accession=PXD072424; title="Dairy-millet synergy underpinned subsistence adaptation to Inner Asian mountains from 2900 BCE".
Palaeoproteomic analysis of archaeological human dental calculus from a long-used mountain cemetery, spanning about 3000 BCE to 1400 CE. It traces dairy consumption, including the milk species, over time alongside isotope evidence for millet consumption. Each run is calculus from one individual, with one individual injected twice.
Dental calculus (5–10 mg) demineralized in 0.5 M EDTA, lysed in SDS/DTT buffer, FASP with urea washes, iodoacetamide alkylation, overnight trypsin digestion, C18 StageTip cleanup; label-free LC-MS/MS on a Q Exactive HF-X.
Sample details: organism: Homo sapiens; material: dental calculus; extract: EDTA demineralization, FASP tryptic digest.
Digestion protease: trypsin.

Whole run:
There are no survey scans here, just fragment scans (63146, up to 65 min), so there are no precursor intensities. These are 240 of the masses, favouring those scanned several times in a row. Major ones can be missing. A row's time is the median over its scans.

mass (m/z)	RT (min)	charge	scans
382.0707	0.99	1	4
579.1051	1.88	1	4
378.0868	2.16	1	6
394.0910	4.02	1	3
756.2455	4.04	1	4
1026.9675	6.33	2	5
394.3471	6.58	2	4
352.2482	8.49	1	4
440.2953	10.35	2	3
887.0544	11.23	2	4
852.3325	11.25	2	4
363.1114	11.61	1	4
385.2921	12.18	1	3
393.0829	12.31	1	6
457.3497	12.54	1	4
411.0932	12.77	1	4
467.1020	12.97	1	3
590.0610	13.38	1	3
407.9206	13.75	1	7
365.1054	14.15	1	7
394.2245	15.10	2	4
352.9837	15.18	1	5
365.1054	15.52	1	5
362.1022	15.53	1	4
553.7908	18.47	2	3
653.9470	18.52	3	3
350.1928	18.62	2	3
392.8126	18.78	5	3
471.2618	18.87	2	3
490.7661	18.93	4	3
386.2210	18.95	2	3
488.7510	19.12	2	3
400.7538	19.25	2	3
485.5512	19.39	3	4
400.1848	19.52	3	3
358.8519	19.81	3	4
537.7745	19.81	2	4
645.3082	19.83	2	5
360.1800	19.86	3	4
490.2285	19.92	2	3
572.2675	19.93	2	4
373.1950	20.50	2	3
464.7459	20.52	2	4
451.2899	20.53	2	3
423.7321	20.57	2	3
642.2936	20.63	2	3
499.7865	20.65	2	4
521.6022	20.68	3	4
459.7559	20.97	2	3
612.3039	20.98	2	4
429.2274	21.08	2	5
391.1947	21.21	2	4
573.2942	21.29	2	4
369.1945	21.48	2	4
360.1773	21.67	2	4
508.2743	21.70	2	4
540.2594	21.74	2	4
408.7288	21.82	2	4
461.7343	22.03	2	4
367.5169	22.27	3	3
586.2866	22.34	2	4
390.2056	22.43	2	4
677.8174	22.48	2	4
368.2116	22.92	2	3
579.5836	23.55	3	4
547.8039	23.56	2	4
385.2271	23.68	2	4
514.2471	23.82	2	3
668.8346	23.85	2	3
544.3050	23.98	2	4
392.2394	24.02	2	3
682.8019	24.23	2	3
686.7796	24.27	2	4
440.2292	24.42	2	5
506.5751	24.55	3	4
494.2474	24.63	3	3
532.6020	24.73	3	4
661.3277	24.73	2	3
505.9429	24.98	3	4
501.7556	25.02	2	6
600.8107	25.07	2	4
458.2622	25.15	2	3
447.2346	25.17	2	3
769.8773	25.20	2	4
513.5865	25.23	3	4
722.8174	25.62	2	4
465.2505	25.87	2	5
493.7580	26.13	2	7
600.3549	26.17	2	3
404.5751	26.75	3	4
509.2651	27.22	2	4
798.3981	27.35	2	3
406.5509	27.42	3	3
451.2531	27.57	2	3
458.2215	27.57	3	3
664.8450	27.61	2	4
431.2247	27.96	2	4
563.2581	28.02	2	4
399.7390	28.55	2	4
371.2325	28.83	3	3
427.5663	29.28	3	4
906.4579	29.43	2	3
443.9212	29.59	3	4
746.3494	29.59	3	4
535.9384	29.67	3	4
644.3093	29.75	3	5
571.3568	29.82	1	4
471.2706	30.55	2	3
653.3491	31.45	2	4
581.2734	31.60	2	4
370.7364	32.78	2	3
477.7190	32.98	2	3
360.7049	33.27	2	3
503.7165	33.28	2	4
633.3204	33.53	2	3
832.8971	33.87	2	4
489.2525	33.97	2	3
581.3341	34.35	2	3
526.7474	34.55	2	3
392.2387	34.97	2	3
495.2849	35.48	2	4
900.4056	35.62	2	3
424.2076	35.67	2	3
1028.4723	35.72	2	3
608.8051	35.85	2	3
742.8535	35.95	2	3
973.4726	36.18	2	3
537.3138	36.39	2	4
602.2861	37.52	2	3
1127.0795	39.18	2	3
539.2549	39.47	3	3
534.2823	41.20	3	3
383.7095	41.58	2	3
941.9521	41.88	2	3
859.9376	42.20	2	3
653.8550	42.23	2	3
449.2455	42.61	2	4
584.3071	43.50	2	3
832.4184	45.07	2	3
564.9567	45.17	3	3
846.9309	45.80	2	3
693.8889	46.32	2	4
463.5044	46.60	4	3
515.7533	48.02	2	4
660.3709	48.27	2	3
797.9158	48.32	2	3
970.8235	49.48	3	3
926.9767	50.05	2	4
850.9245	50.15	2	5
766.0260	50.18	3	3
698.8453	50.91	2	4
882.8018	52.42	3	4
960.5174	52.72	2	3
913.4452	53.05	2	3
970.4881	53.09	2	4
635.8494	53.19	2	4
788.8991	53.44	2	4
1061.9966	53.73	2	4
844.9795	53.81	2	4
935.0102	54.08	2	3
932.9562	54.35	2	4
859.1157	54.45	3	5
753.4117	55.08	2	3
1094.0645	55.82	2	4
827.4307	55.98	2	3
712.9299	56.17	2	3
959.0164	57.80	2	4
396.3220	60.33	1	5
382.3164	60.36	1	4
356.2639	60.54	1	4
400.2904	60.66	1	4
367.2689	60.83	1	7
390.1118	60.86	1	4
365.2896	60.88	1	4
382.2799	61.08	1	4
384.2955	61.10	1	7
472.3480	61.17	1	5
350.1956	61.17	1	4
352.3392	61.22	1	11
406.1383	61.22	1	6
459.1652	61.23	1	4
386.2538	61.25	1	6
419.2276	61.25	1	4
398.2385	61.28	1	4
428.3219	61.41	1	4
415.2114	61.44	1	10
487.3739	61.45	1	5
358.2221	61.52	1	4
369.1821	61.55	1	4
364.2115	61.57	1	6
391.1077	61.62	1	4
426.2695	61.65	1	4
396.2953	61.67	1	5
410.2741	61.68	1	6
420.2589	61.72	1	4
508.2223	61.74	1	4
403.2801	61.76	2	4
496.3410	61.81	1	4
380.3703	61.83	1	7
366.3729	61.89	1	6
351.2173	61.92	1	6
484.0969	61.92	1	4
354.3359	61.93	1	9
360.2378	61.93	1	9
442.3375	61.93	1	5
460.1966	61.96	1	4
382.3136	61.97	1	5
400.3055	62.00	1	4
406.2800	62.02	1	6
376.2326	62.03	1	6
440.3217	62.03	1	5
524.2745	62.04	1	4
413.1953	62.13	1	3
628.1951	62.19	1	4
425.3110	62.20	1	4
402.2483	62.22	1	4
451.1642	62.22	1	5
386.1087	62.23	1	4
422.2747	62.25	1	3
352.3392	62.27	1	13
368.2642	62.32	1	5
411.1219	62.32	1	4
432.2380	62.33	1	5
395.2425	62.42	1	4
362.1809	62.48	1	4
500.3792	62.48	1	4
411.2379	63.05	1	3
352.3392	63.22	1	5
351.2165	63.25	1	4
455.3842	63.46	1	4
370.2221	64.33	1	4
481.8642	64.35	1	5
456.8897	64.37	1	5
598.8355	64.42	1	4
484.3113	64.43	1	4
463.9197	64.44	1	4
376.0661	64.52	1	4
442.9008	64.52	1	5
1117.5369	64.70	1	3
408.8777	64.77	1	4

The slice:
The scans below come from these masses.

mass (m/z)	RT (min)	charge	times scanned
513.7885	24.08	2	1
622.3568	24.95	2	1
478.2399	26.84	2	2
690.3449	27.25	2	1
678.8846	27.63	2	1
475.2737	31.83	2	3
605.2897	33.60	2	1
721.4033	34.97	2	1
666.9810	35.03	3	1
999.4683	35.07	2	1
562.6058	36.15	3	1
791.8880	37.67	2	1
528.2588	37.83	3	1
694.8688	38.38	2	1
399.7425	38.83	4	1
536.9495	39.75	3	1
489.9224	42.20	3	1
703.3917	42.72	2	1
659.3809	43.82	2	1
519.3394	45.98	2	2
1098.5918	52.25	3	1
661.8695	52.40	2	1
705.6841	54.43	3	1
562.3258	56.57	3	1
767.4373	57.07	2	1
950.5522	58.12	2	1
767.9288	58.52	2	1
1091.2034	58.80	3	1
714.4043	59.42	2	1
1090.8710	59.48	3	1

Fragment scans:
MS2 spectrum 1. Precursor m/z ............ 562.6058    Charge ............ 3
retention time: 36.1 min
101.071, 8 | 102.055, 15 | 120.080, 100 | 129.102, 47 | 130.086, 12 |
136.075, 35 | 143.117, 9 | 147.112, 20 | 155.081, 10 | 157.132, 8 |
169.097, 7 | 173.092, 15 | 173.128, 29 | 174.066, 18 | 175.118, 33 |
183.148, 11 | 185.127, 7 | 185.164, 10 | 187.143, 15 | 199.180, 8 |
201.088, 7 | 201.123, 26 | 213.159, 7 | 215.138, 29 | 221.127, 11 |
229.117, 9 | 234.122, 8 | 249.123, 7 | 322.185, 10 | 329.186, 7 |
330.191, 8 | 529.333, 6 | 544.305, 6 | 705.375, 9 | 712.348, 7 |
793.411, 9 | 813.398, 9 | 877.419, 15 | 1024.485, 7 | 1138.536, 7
Ion assignments:
120.080 → immonium F
129.102 → y_1-H2O
147.112 → y_1
877.419 → y_8
102.055 → a_1
173.092 → a_2
130.086 → y_1-NH3
705.375 → y_6
201.088 → b_2
1138.536 → y_10
1024.485 → y_9
Match: EAFTVNFGDTEEAKK
Confidence: fairly high, 90%

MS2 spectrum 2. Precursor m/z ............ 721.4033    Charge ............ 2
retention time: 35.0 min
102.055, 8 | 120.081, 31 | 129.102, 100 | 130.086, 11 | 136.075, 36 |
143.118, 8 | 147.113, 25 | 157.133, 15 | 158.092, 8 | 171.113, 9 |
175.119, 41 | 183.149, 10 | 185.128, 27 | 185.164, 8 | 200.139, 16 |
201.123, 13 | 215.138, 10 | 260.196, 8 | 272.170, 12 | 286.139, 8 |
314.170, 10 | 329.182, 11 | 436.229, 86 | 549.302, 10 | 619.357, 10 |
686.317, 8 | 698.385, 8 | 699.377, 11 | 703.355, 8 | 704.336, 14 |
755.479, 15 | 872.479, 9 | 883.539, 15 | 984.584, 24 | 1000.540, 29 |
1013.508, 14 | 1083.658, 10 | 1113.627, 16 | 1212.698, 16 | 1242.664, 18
Ion assignments:
175.119 → y_1
1000.540 → y_10
1242.664 → y_12
1113.627 → y_11
200.139 → b_2
329.182 → b_3
872.479 → y_8
102.055 → immonium E
158.092 → y_1-NH3
Match: AKELGAEVVAEGLR
Confidence: high, 99%

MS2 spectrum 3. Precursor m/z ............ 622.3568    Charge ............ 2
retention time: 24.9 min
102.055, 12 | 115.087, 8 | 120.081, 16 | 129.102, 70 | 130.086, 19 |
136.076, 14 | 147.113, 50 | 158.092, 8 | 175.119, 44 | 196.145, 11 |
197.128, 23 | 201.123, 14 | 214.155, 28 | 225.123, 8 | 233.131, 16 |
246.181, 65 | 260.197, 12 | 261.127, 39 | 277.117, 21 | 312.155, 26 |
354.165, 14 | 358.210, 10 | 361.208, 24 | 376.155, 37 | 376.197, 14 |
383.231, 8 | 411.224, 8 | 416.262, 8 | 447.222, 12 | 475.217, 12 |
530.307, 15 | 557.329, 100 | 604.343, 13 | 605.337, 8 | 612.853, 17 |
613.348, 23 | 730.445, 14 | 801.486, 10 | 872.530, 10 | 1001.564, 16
Ion assignments:
129.102 → y_1-H2O
147.113 → y_1
214.155 → a_2
613.348 → prec-NH3++
130.086 → y_1-NH3
612.853 → prec-H2O++
1001.564 → y_10
354.165 → b_3-NH3
730.445 → y_7
260.197 → y_2
102.055 → immonium E
801.486 → y_8
225.123 → b_2-NH3
Match: QIEAAGGKVEIK at M+1
Confidence: high, 99%

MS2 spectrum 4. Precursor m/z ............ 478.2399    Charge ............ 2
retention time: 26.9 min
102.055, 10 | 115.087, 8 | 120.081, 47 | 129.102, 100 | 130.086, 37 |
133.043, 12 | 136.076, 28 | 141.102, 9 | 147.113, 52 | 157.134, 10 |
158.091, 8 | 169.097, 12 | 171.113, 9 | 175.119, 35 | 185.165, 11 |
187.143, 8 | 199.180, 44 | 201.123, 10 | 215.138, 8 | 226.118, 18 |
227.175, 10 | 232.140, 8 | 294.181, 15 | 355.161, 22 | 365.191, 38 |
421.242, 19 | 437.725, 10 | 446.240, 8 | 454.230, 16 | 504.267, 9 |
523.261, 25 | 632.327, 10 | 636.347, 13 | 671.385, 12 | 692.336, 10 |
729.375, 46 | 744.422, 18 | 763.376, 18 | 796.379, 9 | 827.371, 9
Ion assignments:
129.102 → y_1-H2O
147.113 → y_1
120.081 → immonium F
130.086 → y_1-NH3
763.376 → y_6-CH4SO
294.181 → y_2
102.055 → immonium E
692.336 → y_5-CH4SO
827.371 → y_6
446.240 → prec-CH4SO++
Match: KAM[Oxidation]EWFK
Confidence: high, 98%

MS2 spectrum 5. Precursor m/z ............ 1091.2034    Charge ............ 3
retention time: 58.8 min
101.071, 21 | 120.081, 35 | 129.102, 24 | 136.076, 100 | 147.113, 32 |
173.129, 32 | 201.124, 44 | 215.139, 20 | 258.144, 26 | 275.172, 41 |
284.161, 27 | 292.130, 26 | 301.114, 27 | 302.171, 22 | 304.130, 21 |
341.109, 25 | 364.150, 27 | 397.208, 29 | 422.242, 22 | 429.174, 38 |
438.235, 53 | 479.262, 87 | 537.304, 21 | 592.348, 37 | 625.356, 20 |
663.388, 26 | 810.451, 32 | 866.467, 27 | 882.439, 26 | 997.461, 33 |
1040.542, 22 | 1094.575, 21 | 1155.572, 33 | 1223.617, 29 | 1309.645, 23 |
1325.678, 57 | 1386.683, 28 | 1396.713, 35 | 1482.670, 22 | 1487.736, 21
Ion assignments:
136.076 → immonium Y
479.262 → y_4
1325.678 → y_12
275.172 → y_2
429.174 → b_5
592.348 → y_5
120.081 → immonium F
1396.713 → y_13
997.461 → b_11
1155.572 → y_10
147.113 → y_1
810.451 → y_7
301.114 → b_4
663.388 → y_6
292.130 → AYG internal
258.144 → y_2-NH3
129.102 → y_1-H2O
422.242 → y_3
1040.542 → y_9
101.071 → immonium Q
Match: GDGAQPAALN[Deamidated]TELAYGTEIAGLDTEFALGFQK at M+2
Confidence: low, 55%
Competing matches: GDGAQPAALNTELAYGTEIAGLDTEFALGFQK at M+3 (very low, 35%)
Either deamidation, or the instrument picked a heavier isotope.

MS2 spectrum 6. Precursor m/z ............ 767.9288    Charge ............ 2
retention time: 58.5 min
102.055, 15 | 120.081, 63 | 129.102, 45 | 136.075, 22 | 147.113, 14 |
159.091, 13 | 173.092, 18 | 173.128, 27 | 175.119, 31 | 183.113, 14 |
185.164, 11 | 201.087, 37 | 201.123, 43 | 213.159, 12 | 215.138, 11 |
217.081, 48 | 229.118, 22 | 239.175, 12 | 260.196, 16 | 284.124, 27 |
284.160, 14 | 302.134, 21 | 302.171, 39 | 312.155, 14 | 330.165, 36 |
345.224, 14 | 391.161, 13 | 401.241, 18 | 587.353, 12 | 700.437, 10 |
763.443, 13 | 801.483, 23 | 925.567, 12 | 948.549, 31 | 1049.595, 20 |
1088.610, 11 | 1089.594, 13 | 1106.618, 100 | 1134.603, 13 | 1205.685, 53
Ion assignments:
1106.618 → y_10
120.081 → immonium F
1205.685 → y_11
217.081 → b_2
201.123 → N[Deamidated]L-CO internal
302.171 → a_3
201.087 → EA internal
330.165 → b_3
175.119 → y_1
948.549 → y_8
801.483 → y_7
229.118 → N[Deamidated]L internal
1049.595 → y_9
173.092 → EA-CO internal
401.241 → y_7++
102.055 → immonium E
312.155 → b_3-H2O
345.224 → y_3
1089.594 → y_10-NH3
213.159 → LV internal
587.353 → y_5
1088.610 → y_10-H2O
215.138 → TL internal
185.164 → LV-CO internal
700.437 → y_6
Match: TN[Deamidated]LVGTFTLLEAVR
Confidence: high, 98%

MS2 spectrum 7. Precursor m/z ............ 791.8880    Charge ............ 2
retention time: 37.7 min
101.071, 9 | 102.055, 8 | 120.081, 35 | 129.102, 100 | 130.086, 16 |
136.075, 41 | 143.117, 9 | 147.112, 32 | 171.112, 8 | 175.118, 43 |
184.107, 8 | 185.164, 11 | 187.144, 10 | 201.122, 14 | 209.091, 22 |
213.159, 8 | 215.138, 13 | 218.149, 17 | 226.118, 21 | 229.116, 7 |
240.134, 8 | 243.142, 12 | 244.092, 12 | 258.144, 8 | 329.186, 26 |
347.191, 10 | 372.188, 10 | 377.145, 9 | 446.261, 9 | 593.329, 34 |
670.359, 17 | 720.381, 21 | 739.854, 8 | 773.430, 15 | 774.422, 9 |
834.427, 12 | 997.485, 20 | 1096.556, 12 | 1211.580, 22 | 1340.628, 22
Ion assignments:
175.118 → y_1
136.075 → immonium Y
1340.628 → y_10
1211.580 → y_9
720.381 → y_5
226.118 → b_2-NH3
997.485 → y_7
1096.556 → y_8
834.427 → y_6
243.142 → b_2
372.188 → b_3
102.055 → immonium E
Match: NKEDVYNPWYVR
Confidence: high, 99%

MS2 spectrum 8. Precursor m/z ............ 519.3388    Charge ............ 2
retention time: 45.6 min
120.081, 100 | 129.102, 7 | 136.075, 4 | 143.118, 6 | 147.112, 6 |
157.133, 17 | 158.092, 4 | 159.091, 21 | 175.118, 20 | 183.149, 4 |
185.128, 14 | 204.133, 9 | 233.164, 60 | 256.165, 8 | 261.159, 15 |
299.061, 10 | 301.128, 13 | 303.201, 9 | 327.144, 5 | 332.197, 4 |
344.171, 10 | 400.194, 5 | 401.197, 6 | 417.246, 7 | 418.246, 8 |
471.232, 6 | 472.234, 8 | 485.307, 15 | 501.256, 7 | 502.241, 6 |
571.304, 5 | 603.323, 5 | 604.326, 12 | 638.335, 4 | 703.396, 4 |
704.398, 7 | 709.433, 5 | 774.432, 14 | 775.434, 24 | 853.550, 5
Ion assignments:
157.133 → a_2
485.307 → y_4
185.128 → b_2
256.165 → b_3
129.102 → y_1-H2O
147.112 → y_1
853.550 → y_8
Match: ALAALLPLQK
Confidence: medium, 65%

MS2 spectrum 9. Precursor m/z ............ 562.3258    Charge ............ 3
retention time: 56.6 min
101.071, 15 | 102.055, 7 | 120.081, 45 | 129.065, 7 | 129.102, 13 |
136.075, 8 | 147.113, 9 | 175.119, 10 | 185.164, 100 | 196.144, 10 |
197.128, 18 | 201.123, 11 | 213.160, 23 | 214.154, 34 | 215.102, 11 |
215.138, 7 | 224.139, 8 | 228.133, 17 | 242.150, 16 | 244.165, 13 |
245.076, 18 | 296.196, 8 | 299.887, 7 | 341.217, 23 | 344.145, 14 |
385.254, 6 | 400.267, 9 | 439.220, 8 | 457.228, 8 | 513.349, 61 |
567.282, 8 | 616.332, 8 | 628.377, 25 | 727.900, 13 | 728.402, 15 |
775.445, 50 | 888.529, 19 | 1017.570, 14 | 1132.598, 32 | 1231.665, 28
Ion assignments:
185.164 → a_2
513.349 → y_4
775.445 → y_6
120.081 → immonium F
214.154 → QI-CO internal
1132.598 → y_9
1231.665 → y_10
628.377 → y_5
213.160 → b_2
341.217 → b_3
888.529 → y_7
245.076 → DE internal
228.133 → VQ internal
242.150 → QI internal
728.402 → y_12-H2O++ M+1
101.071 → immonium Q
344.145 → VDE internal
1017.570 → y_8
129.102 → y_1-H2O
727.900 → y_12-H2O++
244.165 → y_2
215.102 → VD internal
400.267 → y_3
147.113 → y_1
616.332 → y_10++
457.228 → IVDE internal
102.055 → immonium E
Match: LVQIVDEIFDLRPK
Confidence: high, 99%

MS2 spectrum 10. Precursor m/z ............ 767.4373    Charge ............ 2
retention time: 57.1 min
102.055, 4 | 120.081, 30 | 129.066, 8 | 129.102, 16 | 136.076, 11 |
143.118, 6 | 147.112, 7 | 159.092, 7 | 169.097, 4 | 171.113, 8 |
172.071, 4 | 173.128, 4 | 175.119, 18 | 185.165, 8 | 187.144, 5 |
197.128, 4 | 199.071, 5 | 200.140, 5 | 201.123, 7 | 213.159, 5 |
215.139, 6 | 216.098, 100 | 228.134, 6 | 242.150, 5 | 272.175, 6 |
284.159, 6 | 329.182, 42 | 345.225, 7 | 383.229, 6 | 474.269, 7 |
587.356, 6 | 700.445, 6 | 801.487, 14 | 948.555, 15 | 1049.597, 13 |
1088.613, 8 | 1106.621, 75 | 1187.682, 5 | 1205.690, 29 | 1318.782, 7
Against scan 6, this peptide measures about 0.98 Da lighter. The peaks in common include that scan's y_3, y_5, y_6, y_7, y_8, y_9, y_10 and y_11. Moved by the same mass: that scan's b_2 to 216.098, b_3 to 329.182.
Ion assignments:
216.098 → b_2
1106.621 → y_10
329.182 → b_3
120.081 → immonium F
1205.690 → y_11
175.119 → y_1
948.555 → y_8
801.487 → y_7
1049.597 → y_9
185.165 → LV-CO internal
171.113 → AV internal
1088.613 → y_10-H2O
1318.782 → y_12
345.225 → y_3
474.269 → y_4
587.356 → y_5
215.139 → TL internal
143.118 → AV-CO internal
700.445 → y_6
228.134 → NL internal
200.140 → NL-CO internal
213.159 → LV internal
187.144 → TL-CO internal
199.071 → b_2-NH3
1187.682 → y_11-H2O
197.128 → TL-H2O internal
102.055 → immonium E
Match: TNLVGTFTLLEAVR
Confidence: high, 99%

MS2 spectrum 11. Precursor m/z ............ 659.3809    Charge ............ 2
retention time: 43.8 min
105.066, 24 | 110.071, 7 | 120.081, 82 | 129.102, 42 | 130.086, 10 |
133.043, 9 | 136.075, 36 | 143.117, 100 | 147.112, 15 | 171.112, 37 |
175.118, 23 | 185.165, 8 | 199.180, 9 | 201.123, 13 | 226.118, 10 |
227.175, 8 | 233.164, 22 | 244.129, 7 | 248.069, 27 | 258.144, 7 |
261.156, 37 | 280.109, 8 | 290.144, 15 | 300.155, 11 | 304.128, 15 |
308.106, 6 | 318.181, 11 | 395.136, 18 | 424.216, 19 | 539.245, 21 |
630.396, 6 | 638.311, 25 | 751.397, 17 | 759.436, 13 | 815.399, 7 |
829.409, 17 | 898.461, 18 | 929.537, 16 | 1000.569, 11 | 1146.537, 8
Ion assignments:
143.117 → a_2
120.081 → immonium F
171.112 → b_2
175.118 → y_1
929.537 → y_8
290.144 → y_2
759.436 → y_6
1000.569 → y_9
300.155 → GIE internal
318.181 → b_3
630.396 → y_5
Match: GLFAGIEIVKDR
Confidence: high, 99%

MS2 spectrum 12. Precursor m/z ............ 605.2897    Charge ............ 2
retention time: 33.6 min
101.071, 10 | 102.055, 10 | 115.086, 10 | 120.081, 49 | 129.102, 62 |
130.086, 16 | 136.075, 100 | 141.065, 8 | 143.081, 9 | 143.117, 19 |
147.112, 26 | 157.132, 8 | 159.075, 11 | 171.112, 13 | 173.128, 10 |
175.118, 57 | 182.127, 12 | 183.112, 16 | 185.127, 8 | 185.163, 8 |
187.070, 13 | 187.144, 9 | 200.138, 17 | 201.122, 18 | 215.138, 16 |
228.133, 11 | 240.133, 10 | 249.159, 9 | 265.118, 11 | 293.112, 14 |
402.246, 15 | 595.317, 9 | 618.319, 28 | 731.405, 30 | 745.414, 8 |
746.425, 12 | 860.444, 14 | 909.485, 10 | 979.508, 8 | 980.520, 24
Ion assignments:
136.075 → immonium Y
175.118 → y_1
731.405 → y_6
618.319 → y_5
402.246 → y_3
860.444 → y_7
187.070 → b_2
159.075 → a_2
102.055 → immonium E
Match: GEYEITDINR
Confidence: high, 99%

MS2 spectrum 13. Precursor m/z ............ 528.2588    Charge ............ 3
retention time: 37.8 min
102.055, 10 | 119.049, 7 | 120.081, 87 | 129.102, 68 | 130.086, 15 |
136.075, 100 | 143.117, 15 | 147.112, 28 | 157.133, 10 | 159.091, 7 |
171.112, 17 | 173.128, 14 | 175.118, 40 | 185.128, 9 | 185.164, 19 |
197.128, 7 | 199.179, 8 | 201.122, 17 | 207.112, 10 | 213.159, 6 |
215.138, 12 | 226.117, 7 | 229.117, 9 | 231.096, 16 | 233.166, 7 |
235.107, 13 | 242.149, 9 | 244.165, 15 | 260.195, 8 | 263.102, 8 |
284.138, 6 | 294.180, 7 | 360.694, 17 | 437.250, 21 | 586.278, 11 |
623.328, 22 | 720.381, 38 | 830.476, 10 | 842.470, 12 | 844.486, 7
Ion assignments:
136.075 → immonium Y
175.118 → y_1
720.381 → y_5
623.328 → y_4
437.250 → y_3
360.694 → y_5++
235.107 → b_4-H2O++
586.278 → b_5
102.055 → immonium E
226.117 → b_2-NH3
159.091 → immonium W
Match: NKEDVYNPWYVR
Confidence: fairly high, 90%

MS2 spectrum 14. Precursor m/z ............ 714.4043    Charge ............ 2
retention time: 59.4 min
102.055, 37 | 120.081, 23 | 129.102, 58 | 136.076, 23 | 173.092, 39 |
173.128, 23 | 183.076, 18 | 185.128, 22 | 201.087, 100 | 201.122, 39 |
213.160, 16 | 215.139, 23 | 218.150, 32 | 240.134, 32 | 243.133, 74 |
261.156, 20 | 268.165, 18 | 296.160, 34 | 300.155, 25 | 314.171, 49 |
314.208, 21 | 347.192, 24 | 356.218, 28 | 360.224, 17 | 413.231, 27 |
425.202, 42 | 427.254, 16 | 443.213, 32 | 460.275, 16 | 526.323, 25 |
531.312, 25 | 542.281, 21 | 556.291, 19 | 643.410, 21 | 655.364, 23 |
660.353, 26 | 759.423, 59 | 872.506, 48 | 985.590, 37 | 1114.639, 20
Ion assignments:
201.087 → b_2
243.133 → LE internal
759.423 → y_7
314.171 → b_3
872.506 → y_8
425.202 → b_4-H2O
173.092 → a_2
201.122 → y_2-NH3
102.055 → a_1
985.590 → y_9
296.160 → b_3-H2O
443.213 → b_4
218.150 → y_2
356.218 → LEL internal
660.353 → y_6
531.312 → y_5
300.155 → VEA internal
347.192 → y_3
215.139 → LE-CO internal
185.128 → AL internal
1114.639 → y_10
556.291 → b_5
183.076 → b_2-H2O
460.275 → y_4
213.160 → IV internal
427.254 → ALEL internal
Match: EALELIVEAIEKA
Confidence: high, 99%

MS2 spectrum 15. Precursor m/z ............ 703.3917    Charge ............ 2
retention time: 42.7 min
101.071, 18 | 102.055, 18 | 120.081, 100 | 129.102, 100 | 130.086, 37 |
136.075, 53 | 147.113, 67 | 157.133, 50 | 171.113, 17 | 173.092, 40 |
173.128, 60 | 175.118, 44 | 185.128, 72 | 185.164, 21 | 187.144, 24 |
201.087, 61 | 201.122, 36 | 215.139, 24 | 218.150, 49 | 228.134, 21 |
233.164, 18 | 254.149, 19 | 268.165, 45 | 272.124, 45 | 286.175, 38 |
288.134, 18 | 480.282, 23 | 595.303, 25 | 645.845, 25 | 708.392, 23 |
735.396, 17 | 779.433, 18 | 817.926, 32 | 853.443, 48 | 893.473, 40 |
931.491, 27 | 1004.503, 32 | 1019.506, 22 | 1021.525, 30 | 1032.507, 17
Ion assignments:
129.102 → y_1-H2O
185.128 → b_2
147.113 → y_1
136.075 → immonium Y
157.133 → a_2
218.150 → y_2
268.165 → b_3-H2O
173.092 → AT internal
893.473 → y_8
286.175 → b_3
130.086 → y_1-NH3
201.122 → y_2-NH3
1004.503 → y_9-NH3
1021.525 → y_9
595.303 → y_5
480.282 → y_4
708.392 → y_6
228.134 → VQ internal
779.433 → y_7
101.071 → immonium Q
171.113 → VA internal
Match: IATVQNAIDYVAK
Confidence: high, 99%

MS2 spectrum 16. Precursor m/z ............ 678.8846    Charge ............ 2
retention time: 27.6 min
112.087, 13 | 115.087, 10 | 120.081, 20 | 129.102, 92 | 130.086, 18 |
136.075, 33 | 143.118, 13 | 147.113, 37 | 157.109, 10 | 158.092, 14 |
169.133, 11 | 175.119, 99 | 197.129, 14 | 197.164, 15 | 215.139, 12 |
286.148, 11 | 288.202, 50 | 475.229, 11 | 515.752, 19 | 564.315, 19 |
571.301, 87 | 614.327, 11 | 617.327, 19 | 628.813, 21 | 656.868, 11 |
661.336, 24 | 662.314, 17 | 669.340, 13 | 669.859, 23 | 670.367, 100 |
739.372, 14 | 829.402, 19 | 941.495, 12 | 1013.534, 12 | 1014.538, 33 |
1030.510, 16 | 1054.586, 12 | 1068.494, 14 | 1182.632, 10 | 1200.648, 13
Ion assignments:
670.367 → prec-NH3++
175.119 → y_1
158.092 → y_1-NH3
112.087 → immonium R-NH3
1200.648 → y_11
1054.586 → b_10
941.495 → b_9
286.148 → y_2-NH3
1182.632 → b_11
Match: RVVGEEIGTLQR
Confidence: fairly high, 90%

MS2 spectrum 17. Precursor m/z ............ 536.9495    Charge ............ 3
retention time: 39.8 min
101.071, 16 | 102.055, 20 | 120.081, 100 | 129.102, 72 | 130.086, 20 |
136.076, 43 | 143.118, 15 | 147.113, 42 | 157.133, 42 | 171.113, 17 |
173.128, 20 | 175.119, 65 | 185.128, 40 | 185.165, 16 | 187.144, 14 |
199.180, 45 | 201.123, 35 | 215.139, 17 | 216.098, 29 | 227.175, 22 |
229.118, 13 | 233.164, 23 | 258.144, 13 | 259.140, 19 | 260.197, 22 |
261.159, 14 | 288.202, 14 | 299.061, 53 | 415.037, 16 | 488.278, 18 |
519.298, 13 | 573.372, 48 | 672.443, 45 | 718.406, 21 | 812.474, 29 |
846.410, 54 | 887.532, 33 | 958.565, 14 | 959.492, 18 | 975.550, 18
Ion assignments:
120.081 → immonium F
129.102 → y_1-H2O
147.113 → y_1
718.406 → y_6
102.055 → a_1
130.086 → y_1-NH3
975.550 → y_9
488.278 → y_9++
101.071 → immonium Q
258.144 → LGS internal
Match: EDGAFLGSIDISQKK at M+1
Confidence: low, 60%

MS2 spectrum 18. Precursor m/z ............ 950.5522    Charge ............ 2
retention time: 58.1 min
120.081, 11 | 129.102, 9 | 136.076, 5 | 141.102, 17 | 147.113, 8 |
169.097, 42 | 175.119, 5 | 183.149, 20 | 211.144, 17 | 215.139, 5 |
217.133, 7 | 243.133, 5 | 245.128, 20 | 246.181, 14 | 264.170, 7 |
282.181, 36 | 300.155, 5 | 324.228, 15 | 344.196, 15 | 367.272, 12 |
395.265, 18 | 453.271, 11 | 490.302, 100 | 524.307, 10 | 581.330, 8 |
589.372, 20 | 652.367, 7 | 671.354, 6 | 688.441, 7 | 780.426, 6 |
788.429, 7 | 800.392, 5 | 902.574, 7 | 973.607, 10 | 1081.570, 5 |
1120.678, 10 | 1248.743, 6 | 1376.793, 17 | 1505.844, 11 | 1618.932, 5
Ion assignments:
490.302 → y_4
169.097 → b_2
282.181 → b_3
589.372 → y_5
183.149 → PI-CO internal
245.128 → PF internal
395.265 → b_4
211.144 → PI internal
141.102 → a_2
1376.793 → y_13
344.196 → VPF internal
324.228 → PIL internal
246.181 → y_2
367.272 → a_4
453.271 → PILE internal
120.081 → immonium F
1505.844 → y_14
524.307 → b_5
973.607 → y_9
1120.678 → y_10
129.102 → y_1-H2O
147.113 → y_1
581.330 → b_6
688.441 → y_6
902.574 → y_8
217.133 → PF-CO internal
652.367 → b_7
264.170 → b_3-H2O
1248.743 → y_11
780.426 → b_8
243.133 → LE internal
1618.932 → y_15
300.155 → LEG internal
1081.570 → b_11-H2O
215.139 → TL internal
Match: APILEGAQFATLVVPFVK
Confidence: high, 99%

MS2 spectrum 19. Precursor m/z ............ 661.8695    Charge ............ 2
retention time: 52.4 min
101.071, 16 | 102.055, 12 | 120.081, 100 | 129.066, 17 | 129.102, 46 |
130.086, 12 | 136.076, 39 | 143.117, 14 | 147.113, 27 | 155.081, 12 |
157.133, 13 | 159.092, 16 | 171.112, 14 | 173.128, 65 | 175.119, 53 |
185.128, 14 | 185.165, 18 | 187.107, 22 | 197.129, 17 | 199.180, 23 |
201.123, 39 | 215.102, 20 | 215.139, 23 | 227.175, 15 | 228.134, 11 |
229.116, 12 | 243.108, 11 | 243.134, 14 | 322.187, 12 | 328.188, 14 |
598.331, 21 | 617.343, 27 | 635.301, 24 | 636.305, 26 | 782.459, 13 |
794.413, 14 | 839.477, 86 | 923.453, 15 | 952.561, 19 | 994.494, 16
Ion assignments:
120.081 → immonium F
839.477 → y_7
175.119 → y_1
136.076 → immonium Y
952.561 → y_8
129.066 → b_2
101.071 → a_2
782.459 → y_6
322.187 → y_2
243.108 → AGN internal
Match: GAAGNIGYALLFR
Confidence: high, 99%

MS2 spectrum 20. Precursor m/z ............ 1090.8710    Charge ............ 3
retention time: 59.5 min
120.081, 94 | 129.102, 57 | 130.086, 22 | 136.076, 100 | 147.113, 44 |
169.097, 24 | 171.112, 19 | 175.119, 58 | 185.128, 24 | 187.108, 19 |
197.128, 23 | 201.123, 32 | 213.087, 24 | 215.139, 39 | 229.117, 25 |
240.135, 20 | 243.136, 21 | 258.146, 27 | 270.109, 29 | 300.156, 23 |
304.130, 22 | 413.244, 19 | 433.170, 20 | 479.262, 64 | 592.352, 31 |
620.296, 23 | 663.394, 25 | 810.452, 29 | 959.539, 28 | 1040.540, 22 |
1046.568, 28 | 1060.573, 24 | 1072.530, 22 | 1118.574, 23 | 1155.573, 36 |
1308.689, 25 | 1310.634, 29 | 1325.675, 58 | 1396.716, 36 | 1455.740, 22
Ion assignments:
136.076 → immonium Y
120.081 → immonium F
479.262 → y_4
1325.675 → y_12
129.102 → y_1-H2O
147.113 → y_1
215.139 → EL-CO internal
1155.573 → y_10
1396.716 → y_13
201.123 → LN[Deamidated]-CO internal
592.352 → y_5
1310.634 → b_14
810.452 → y_7
258.146 → y_2-NH3
229.117 → LN[Deamidated] internal
663.394 → y_6
169.097 → PA internal
185.128 → AL internal
300.156 → ALN[Deamidated] internal
1040.540 → y_9
130.086 → y_1-NH3
243.136 → EL internal
240.135 → y_4++
171.112 → GL internal
Match: GDGAQPAALN[Deamidated]TELAYGTEIAGLDTEFALGFQK at M+1
Confidence: medium, 65%
Competing matches: GDGAQ[Deamidated]PAALNTELAYGTEIAGLDTEFALGFQK at M+1 (very low, 20%)

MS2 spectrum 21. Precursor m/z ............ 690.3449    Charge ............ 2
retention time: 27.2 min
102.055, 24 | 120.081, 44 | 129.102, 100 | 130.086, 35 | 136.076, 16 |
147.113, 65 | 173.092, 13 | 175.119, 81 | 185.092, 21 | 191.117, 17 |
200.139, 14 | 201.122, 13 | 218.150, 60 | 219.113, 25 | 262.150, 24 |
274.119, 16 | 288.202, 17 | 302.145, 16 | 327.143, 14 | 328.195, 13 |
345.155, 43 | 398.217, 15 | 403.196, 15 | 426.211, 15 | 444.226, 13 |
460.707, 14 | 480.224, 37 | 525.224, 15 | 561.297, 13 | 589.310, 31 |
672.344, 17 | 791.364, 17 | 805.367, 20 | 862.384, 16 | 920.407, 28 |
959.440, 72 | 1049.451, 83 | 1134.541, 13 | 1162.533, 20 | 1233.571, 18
Ion assignments:
129.102 → y_1-H2O
1049.451 → b_9
147.113 → y_1
218.150 → y_2
120.081 → immonium F
130.086 → y_1-NH3
920.407 → b_8
102.055 → immonium E
1162.533 → b_10
1233.571 → b_11
791.364 → b_7
525.224 → b_9++
460.707 → b_8++
200.139 → y_2-H2O
1134.541 → a_10
201.122 → y_2-NH3
173.092 → b_2
Match: TAREEGFEEIAK
Confidence: high, 99%

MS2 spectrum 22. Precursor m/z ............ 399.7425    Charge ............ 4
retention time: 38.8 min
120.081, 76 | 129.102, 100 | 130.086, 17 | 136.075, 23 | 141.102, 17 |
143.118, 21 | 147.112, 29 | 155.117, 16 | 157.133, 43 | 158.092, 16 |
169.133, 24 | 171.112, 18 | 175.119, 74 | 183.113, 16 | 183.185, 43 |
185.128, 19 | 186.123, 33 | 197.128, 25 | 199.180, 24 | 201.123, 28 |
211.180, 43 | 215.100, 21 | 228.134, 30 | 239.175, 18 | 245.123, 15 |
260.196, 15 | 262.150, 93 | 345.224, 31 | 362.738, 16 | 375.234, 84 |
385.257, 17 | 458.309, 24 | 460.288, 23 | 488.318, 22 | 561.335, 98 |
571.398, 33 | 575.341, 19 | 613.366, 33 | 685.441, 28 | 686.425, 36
Ion assignments:
262.150 → y_2
375.234 → y_3
175.119 → y_1
186.123 → b_2
488.318 → y_4
141.102 → b_3-H2O++
158.092 → y_1-NH3
245.123 → y_2-NH3
Match: GKLDIKPVAADLLSR
Confidence: fairly high, 90%

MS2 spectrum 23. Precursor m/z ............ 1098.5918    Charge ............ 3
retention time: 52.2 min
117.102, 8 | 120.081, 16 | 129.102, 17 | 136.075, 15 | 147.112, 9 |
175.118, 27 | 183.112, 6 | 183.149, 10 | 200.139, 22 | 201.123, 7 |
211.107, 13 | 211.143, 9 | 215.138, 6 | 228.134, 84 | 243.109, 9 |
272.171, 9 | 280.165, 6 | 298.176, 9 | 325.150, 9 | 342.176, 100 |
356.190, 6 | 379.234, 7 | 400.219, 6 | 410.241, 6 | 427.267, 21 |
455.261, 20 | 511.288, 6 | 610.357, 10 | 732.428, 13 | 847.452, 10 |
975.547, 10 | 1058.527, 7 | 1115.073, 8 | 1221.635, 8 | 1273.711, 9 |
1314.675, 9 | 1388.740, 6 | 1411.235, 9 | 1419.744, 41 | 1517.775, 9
Ion assignments:
342.176 → b_3
228.134 → b_2
1419.744 → y_25++
175.118 → y_1
200.139 → a_2
427.267 → a_4
455.261 → b_4
211.107 → b_2-NH3
732.428 → y_6
847.452 → y_7
610.357 → PISVNV internal
975.547 → y_8
183.149 → IP-CO internal
1273.711 → y_11
211.143 → IP internal
325.150 → b_3-NH3
1314.675 → y_23++
1411.235 → y_25-NH3++
1517.775 → y_13
243.109 → QN internal
298.176 → PIS internal
1115.073 → y_19++
1221.635 → y_21++
201.123 → IS internal
1058.527 → y_18++
511.288 → PISVN internal
356.190 → QNI internal
400.219 → SVNV internal
280.165 → PIS-H2O internal
1388.740 → y_12
183.112 → IS-H2O internal
Match: VQNIPISVNVLNDQQIEDANIKDTTELIR at M+1
Confidence: high, 99%

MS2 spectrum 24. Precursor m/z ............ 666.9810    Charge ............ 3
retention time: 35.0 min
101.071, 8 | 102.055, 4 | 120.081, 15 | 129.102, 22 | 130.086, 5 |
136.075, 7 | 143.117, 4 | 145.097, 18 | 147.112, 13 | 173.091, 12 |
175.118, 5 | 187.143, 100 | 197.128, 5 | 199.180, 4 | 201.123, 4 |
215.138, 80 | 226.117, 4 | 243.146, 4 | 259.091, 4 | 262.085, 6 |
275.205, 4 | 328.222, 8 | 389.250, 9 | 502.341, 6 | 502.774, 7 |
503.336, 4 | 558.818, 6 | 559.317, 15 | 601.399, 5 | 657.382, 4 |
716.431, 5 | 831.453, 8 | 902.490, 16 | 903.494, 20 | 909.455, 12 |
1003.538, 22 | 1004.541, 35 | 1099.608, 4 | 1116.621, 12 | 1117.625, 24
Ion assignments:
129.102 → y_1-H2O
145.097 → a_2
120.081 → immonium F
147.112 → y_1
173.091 → b_2
101.071 → immonium Q
136.075 → immonium Y
130.086 → y_1-NH3
102.055 → immonium E
Match: TAEEVLM[Oxidation]GDHQFYGGTVK at M+1
Confidence: very low, 30%

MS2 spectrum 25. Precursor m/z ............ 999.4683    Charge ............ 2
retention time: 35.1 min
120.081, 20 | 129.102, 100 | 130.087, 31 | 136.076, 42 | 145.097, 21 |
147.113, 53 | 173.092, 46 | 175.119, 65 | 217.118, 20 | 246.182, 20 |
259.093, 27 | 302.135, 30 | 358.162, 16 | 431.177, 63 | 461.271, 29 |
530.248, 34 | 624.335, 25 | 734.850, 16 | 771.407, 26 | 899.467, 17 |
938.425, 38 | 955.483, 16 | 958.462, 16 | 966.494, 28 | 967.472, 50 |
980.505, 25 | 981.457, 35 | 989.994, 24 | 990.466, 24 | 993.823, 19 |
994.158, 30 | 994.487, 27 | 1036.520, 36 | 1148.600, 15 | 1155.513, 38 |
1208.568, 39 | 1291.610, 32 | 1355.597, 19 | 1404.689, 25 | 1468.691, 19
Ion assignments:
129.102 → y_1-H2O
431.177 → b_4
147.113 → y_1
967.472 → prec-CH4SO++
173.092 → b_2
136.076 → immonium Y
1208.568 → y_11
1036.520 → y_9
530.248 → b_5
1291.610 → y_12-CH4SO
130.087 → y_1-NH3
302.135 → b_3
461.271 → y_5
259.093 → EE internal
771.407 → y_7
1404.689 → y_13-CH4SO
624.335 → y_6
990.466 → prec-H2O++
145.097 → a_2
246.182 → y_2
120.081 → immonium F
1468.691 → y_13
1355.597 → y_12
899.467 → y_8
358.162 → EEV internal
734.850 → y_13++
Match: TAEEVLM[Oxidation]GDHQFYGGTVK
Confidence: high, 99%

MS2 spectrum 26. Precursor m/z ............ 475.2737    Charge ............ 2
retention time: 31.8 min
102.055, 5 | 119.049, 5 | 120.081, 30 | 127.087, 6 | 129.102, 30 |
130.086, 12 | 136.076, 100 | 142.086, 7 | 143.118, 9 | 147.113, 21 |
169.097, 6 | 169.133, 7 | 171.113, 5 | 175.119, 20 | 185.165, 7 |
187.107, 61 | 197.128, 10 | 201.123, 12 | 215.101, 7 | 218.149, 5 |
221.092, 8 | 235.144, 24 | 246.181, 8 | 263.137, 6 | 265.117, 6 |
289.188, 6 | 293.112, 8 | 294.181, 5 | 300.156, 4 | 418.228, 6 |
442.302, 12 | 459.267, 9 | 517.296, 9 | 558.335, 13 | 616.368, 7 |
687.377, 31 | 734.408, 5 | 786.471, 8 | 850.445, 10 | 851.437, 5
Ion assignments:
136.076 → immonium Y
129.102 → y_1-H2O
147.113 → y_1
201.123 → y_2-NH3
130.086 → y_1-NH3
517.296 → y_5
221.092 → b_2
786.471 → y_8
616.368 → y_6
289.188 → y_3
418.228 → y_4
102.055 → immonium E
218.149 → y_2
300.156 → VEA internal
Match: YGLVVEAAK
Confidence: high, 99%

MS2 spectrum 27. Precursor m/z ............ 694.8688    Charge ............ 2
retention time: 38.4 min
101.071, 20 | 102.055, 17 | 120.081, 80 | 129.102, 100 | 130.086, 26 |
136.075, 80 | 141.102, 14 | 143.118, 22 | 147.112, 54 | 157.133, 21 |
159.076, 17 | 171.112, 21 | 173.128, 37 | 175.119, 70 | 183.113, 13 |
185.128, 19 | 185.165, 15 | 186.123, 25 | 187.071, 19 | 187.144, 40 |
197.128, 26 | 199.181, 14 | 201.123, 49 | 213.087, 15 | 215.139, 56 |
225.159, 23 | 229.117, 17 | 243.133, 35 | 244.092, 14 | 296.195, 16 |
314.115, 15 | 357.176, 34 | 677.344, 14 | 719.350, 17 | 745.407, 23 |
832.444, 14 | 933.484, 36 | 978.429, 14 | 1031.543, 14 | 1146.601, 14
Ion assignments:
129.102 → y_1-H2O
215.139 → a_2
147.112 → y_1
201.123 → y_2-NH3
933.484 → y_9
243.133 → b_2
357.176 → b_3
130.086 → y_1-NH3
102.055 → immonium E
719.350 → y_7
832.444 → y_8
1146.601 → y_11
Match: LENVTIN[Deamidated]DLGTAK
Confidence: fairly high, 90%

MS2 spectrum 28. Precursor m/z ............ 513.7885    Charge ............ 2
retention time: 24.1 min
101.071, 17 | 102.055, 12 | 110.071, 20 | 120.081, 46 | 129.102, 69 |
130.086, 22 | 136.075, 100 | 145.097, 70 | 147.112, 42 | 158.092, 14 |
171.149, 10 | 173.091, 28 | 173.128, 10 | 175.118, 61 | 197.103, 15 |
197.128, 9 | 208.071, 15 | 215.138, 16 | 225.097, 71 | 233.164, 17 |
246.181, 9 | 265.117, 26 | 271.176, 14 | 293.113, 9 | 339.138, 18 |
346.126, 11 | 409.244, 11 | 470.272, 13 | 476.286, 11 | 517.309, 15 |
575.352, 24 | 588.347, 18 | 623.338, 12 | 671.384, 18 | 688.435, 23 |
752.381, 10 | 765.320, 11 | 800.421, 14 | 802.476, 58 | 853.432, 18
Ion assignments:
225.097 → b_2
175.118 → y_1
802.476 → y_7
575.352 → y_5
688.435 → y_6
110.071 → immonium H
339.138 → b_3
197.103 → a_2
158.092 → y_1-NH3
271.176 → y_2-NH3
470.272 → y_8++
476.286 → y_4
Match: SHNIVTSLR
Confidence: high, 99%

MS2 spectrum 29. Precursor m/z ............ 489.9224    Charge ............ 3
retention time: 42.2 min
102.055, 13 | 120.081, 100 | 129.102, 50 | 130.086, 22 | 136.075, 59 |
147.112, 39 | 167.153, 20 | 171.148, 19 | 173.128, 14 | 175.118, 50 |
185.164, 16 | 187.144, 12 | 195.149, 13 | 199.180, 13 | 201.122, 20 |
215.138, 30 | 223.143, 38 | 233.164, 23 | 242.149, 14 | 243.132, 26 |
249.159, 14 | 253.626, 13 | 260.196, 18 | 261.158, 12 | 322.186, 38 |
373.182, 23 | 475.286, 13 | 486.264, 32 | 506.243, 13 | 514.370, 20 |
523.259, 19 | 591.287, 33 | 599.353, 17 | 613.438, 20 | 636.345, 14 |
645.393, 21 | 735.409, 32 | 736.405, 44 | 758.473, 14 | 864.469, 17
Ion assignments:
120.081 → immonium F
175.118 → y_1
322.186 → y_2
591.287 → y_5
242.149 → b_2
Match: QIHWNVVGPN[Deamidated]FR
Confidence: very low, 25%
Competing matches: ISDGDKLAGRHGNK (very low, 15%)
Different peptides fit this precursor.

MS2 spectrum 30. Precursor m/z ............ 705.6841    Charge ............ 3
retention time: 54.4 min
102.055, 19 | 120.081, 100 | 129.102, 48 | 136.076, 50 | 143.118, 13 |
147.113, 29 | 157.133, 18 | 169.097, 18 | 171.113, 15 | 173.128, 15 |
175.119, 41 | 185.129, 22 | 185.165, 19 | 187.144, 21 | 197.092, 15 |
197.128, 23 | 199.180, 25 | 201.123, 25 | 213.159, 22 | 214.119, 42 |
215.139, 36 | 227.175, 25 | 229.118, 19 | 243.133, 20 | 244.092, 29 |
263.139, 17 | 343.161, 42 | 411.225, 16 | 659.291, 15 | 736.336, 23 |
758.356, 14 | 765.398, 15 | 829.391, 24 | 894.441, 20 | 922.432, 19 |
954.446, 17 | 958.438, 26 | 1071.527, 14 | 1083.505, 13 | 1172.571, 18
Ion assignments:
214.119 → b_2
343.161 → b_3
175.119 → y_1
958.438 → y_8
829.391 → y_7
894.441 → y_8-CH4SO
102.055 → immonium E
1172.571 → y_10
197.092 → b_2-NH3
659.291 → y_5
765.398 → y_7-CH4SO
1071.527 → y_9
758.356 → y_6
Match: VNQ[Deamidated]IGSLTETLEAVEM[Oxidation]AHR
Confidence: high, 98%

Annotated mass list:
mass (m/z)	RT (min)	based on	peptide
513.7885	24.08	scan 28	SHNIVTSLR
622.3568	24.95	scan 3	QIEAAGGKVEIK at M+1
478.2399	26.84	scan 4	KAM[Oxidation]EWFK
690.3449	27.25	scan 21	TAREEGFEEIAK
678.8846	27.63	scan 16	RVVGEEIGTLQR
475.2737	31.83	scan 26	YGLVVEAAK
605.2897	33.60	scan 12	GEYEITDINR
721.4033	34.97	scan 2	AKELGAEVVAEGLR
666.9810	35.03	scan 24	TAEEVLM[Oxidation]GDHQFYGGTVK at M+1 (only a guess)
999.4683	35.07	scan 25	TAEEVLM[Oxidation]GDHQFYGGTVK
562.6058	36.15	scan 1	EAFTVNFGDTEEAKK
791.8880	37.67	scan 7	NKEDVYNPWYVR
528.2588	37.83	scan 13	NKEDVYNPWYVR
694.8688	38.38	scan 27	LENVTIN[Deamidated]DLGTAK
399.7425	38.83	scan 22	GKLDIKPVAADLLSR
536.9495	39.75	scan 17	EDGAFLGSIDISQKK at M+1 (uncertain)
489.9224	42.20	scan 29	QIHWNVVGPN[Deamidated]FR (only a guess)
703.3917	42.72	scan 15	IATVQNAIDYVAK
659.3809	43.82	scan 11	GLFAGIEIVKDR
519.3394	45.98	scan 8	ALAALLPLQK (uncertain)
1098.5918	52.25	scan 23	VQNIPISVNVLNDQQIEDANIKDTTELIR at M+1
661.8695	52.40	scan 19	GAAGNIGYALLFR
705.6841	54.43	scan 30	VNQ[Deamidated]IGSLTETLEAVEM[Oxidation]AHR
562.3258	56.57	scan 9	LVQIVDEIFDLRPK
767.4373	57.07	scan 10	TNLVGTFTLLEAVR
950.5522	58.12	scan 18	APILEGAQFATLVVPFVK
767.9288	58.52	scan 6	TN[Deamidated]LVGTFTLLEAVR
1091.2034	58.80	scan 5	GDGAQPAALN[Deamidated]TELAYGTEIAGLDTEFALGFQK at M+2 (uncertain)
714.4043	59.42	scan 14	EALELIVEAIEKA
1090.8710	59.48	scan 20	GDGAQPAALN[Deamidated]TELAYGTEIAGLDTEFALGFQK at M+1 (uncertain)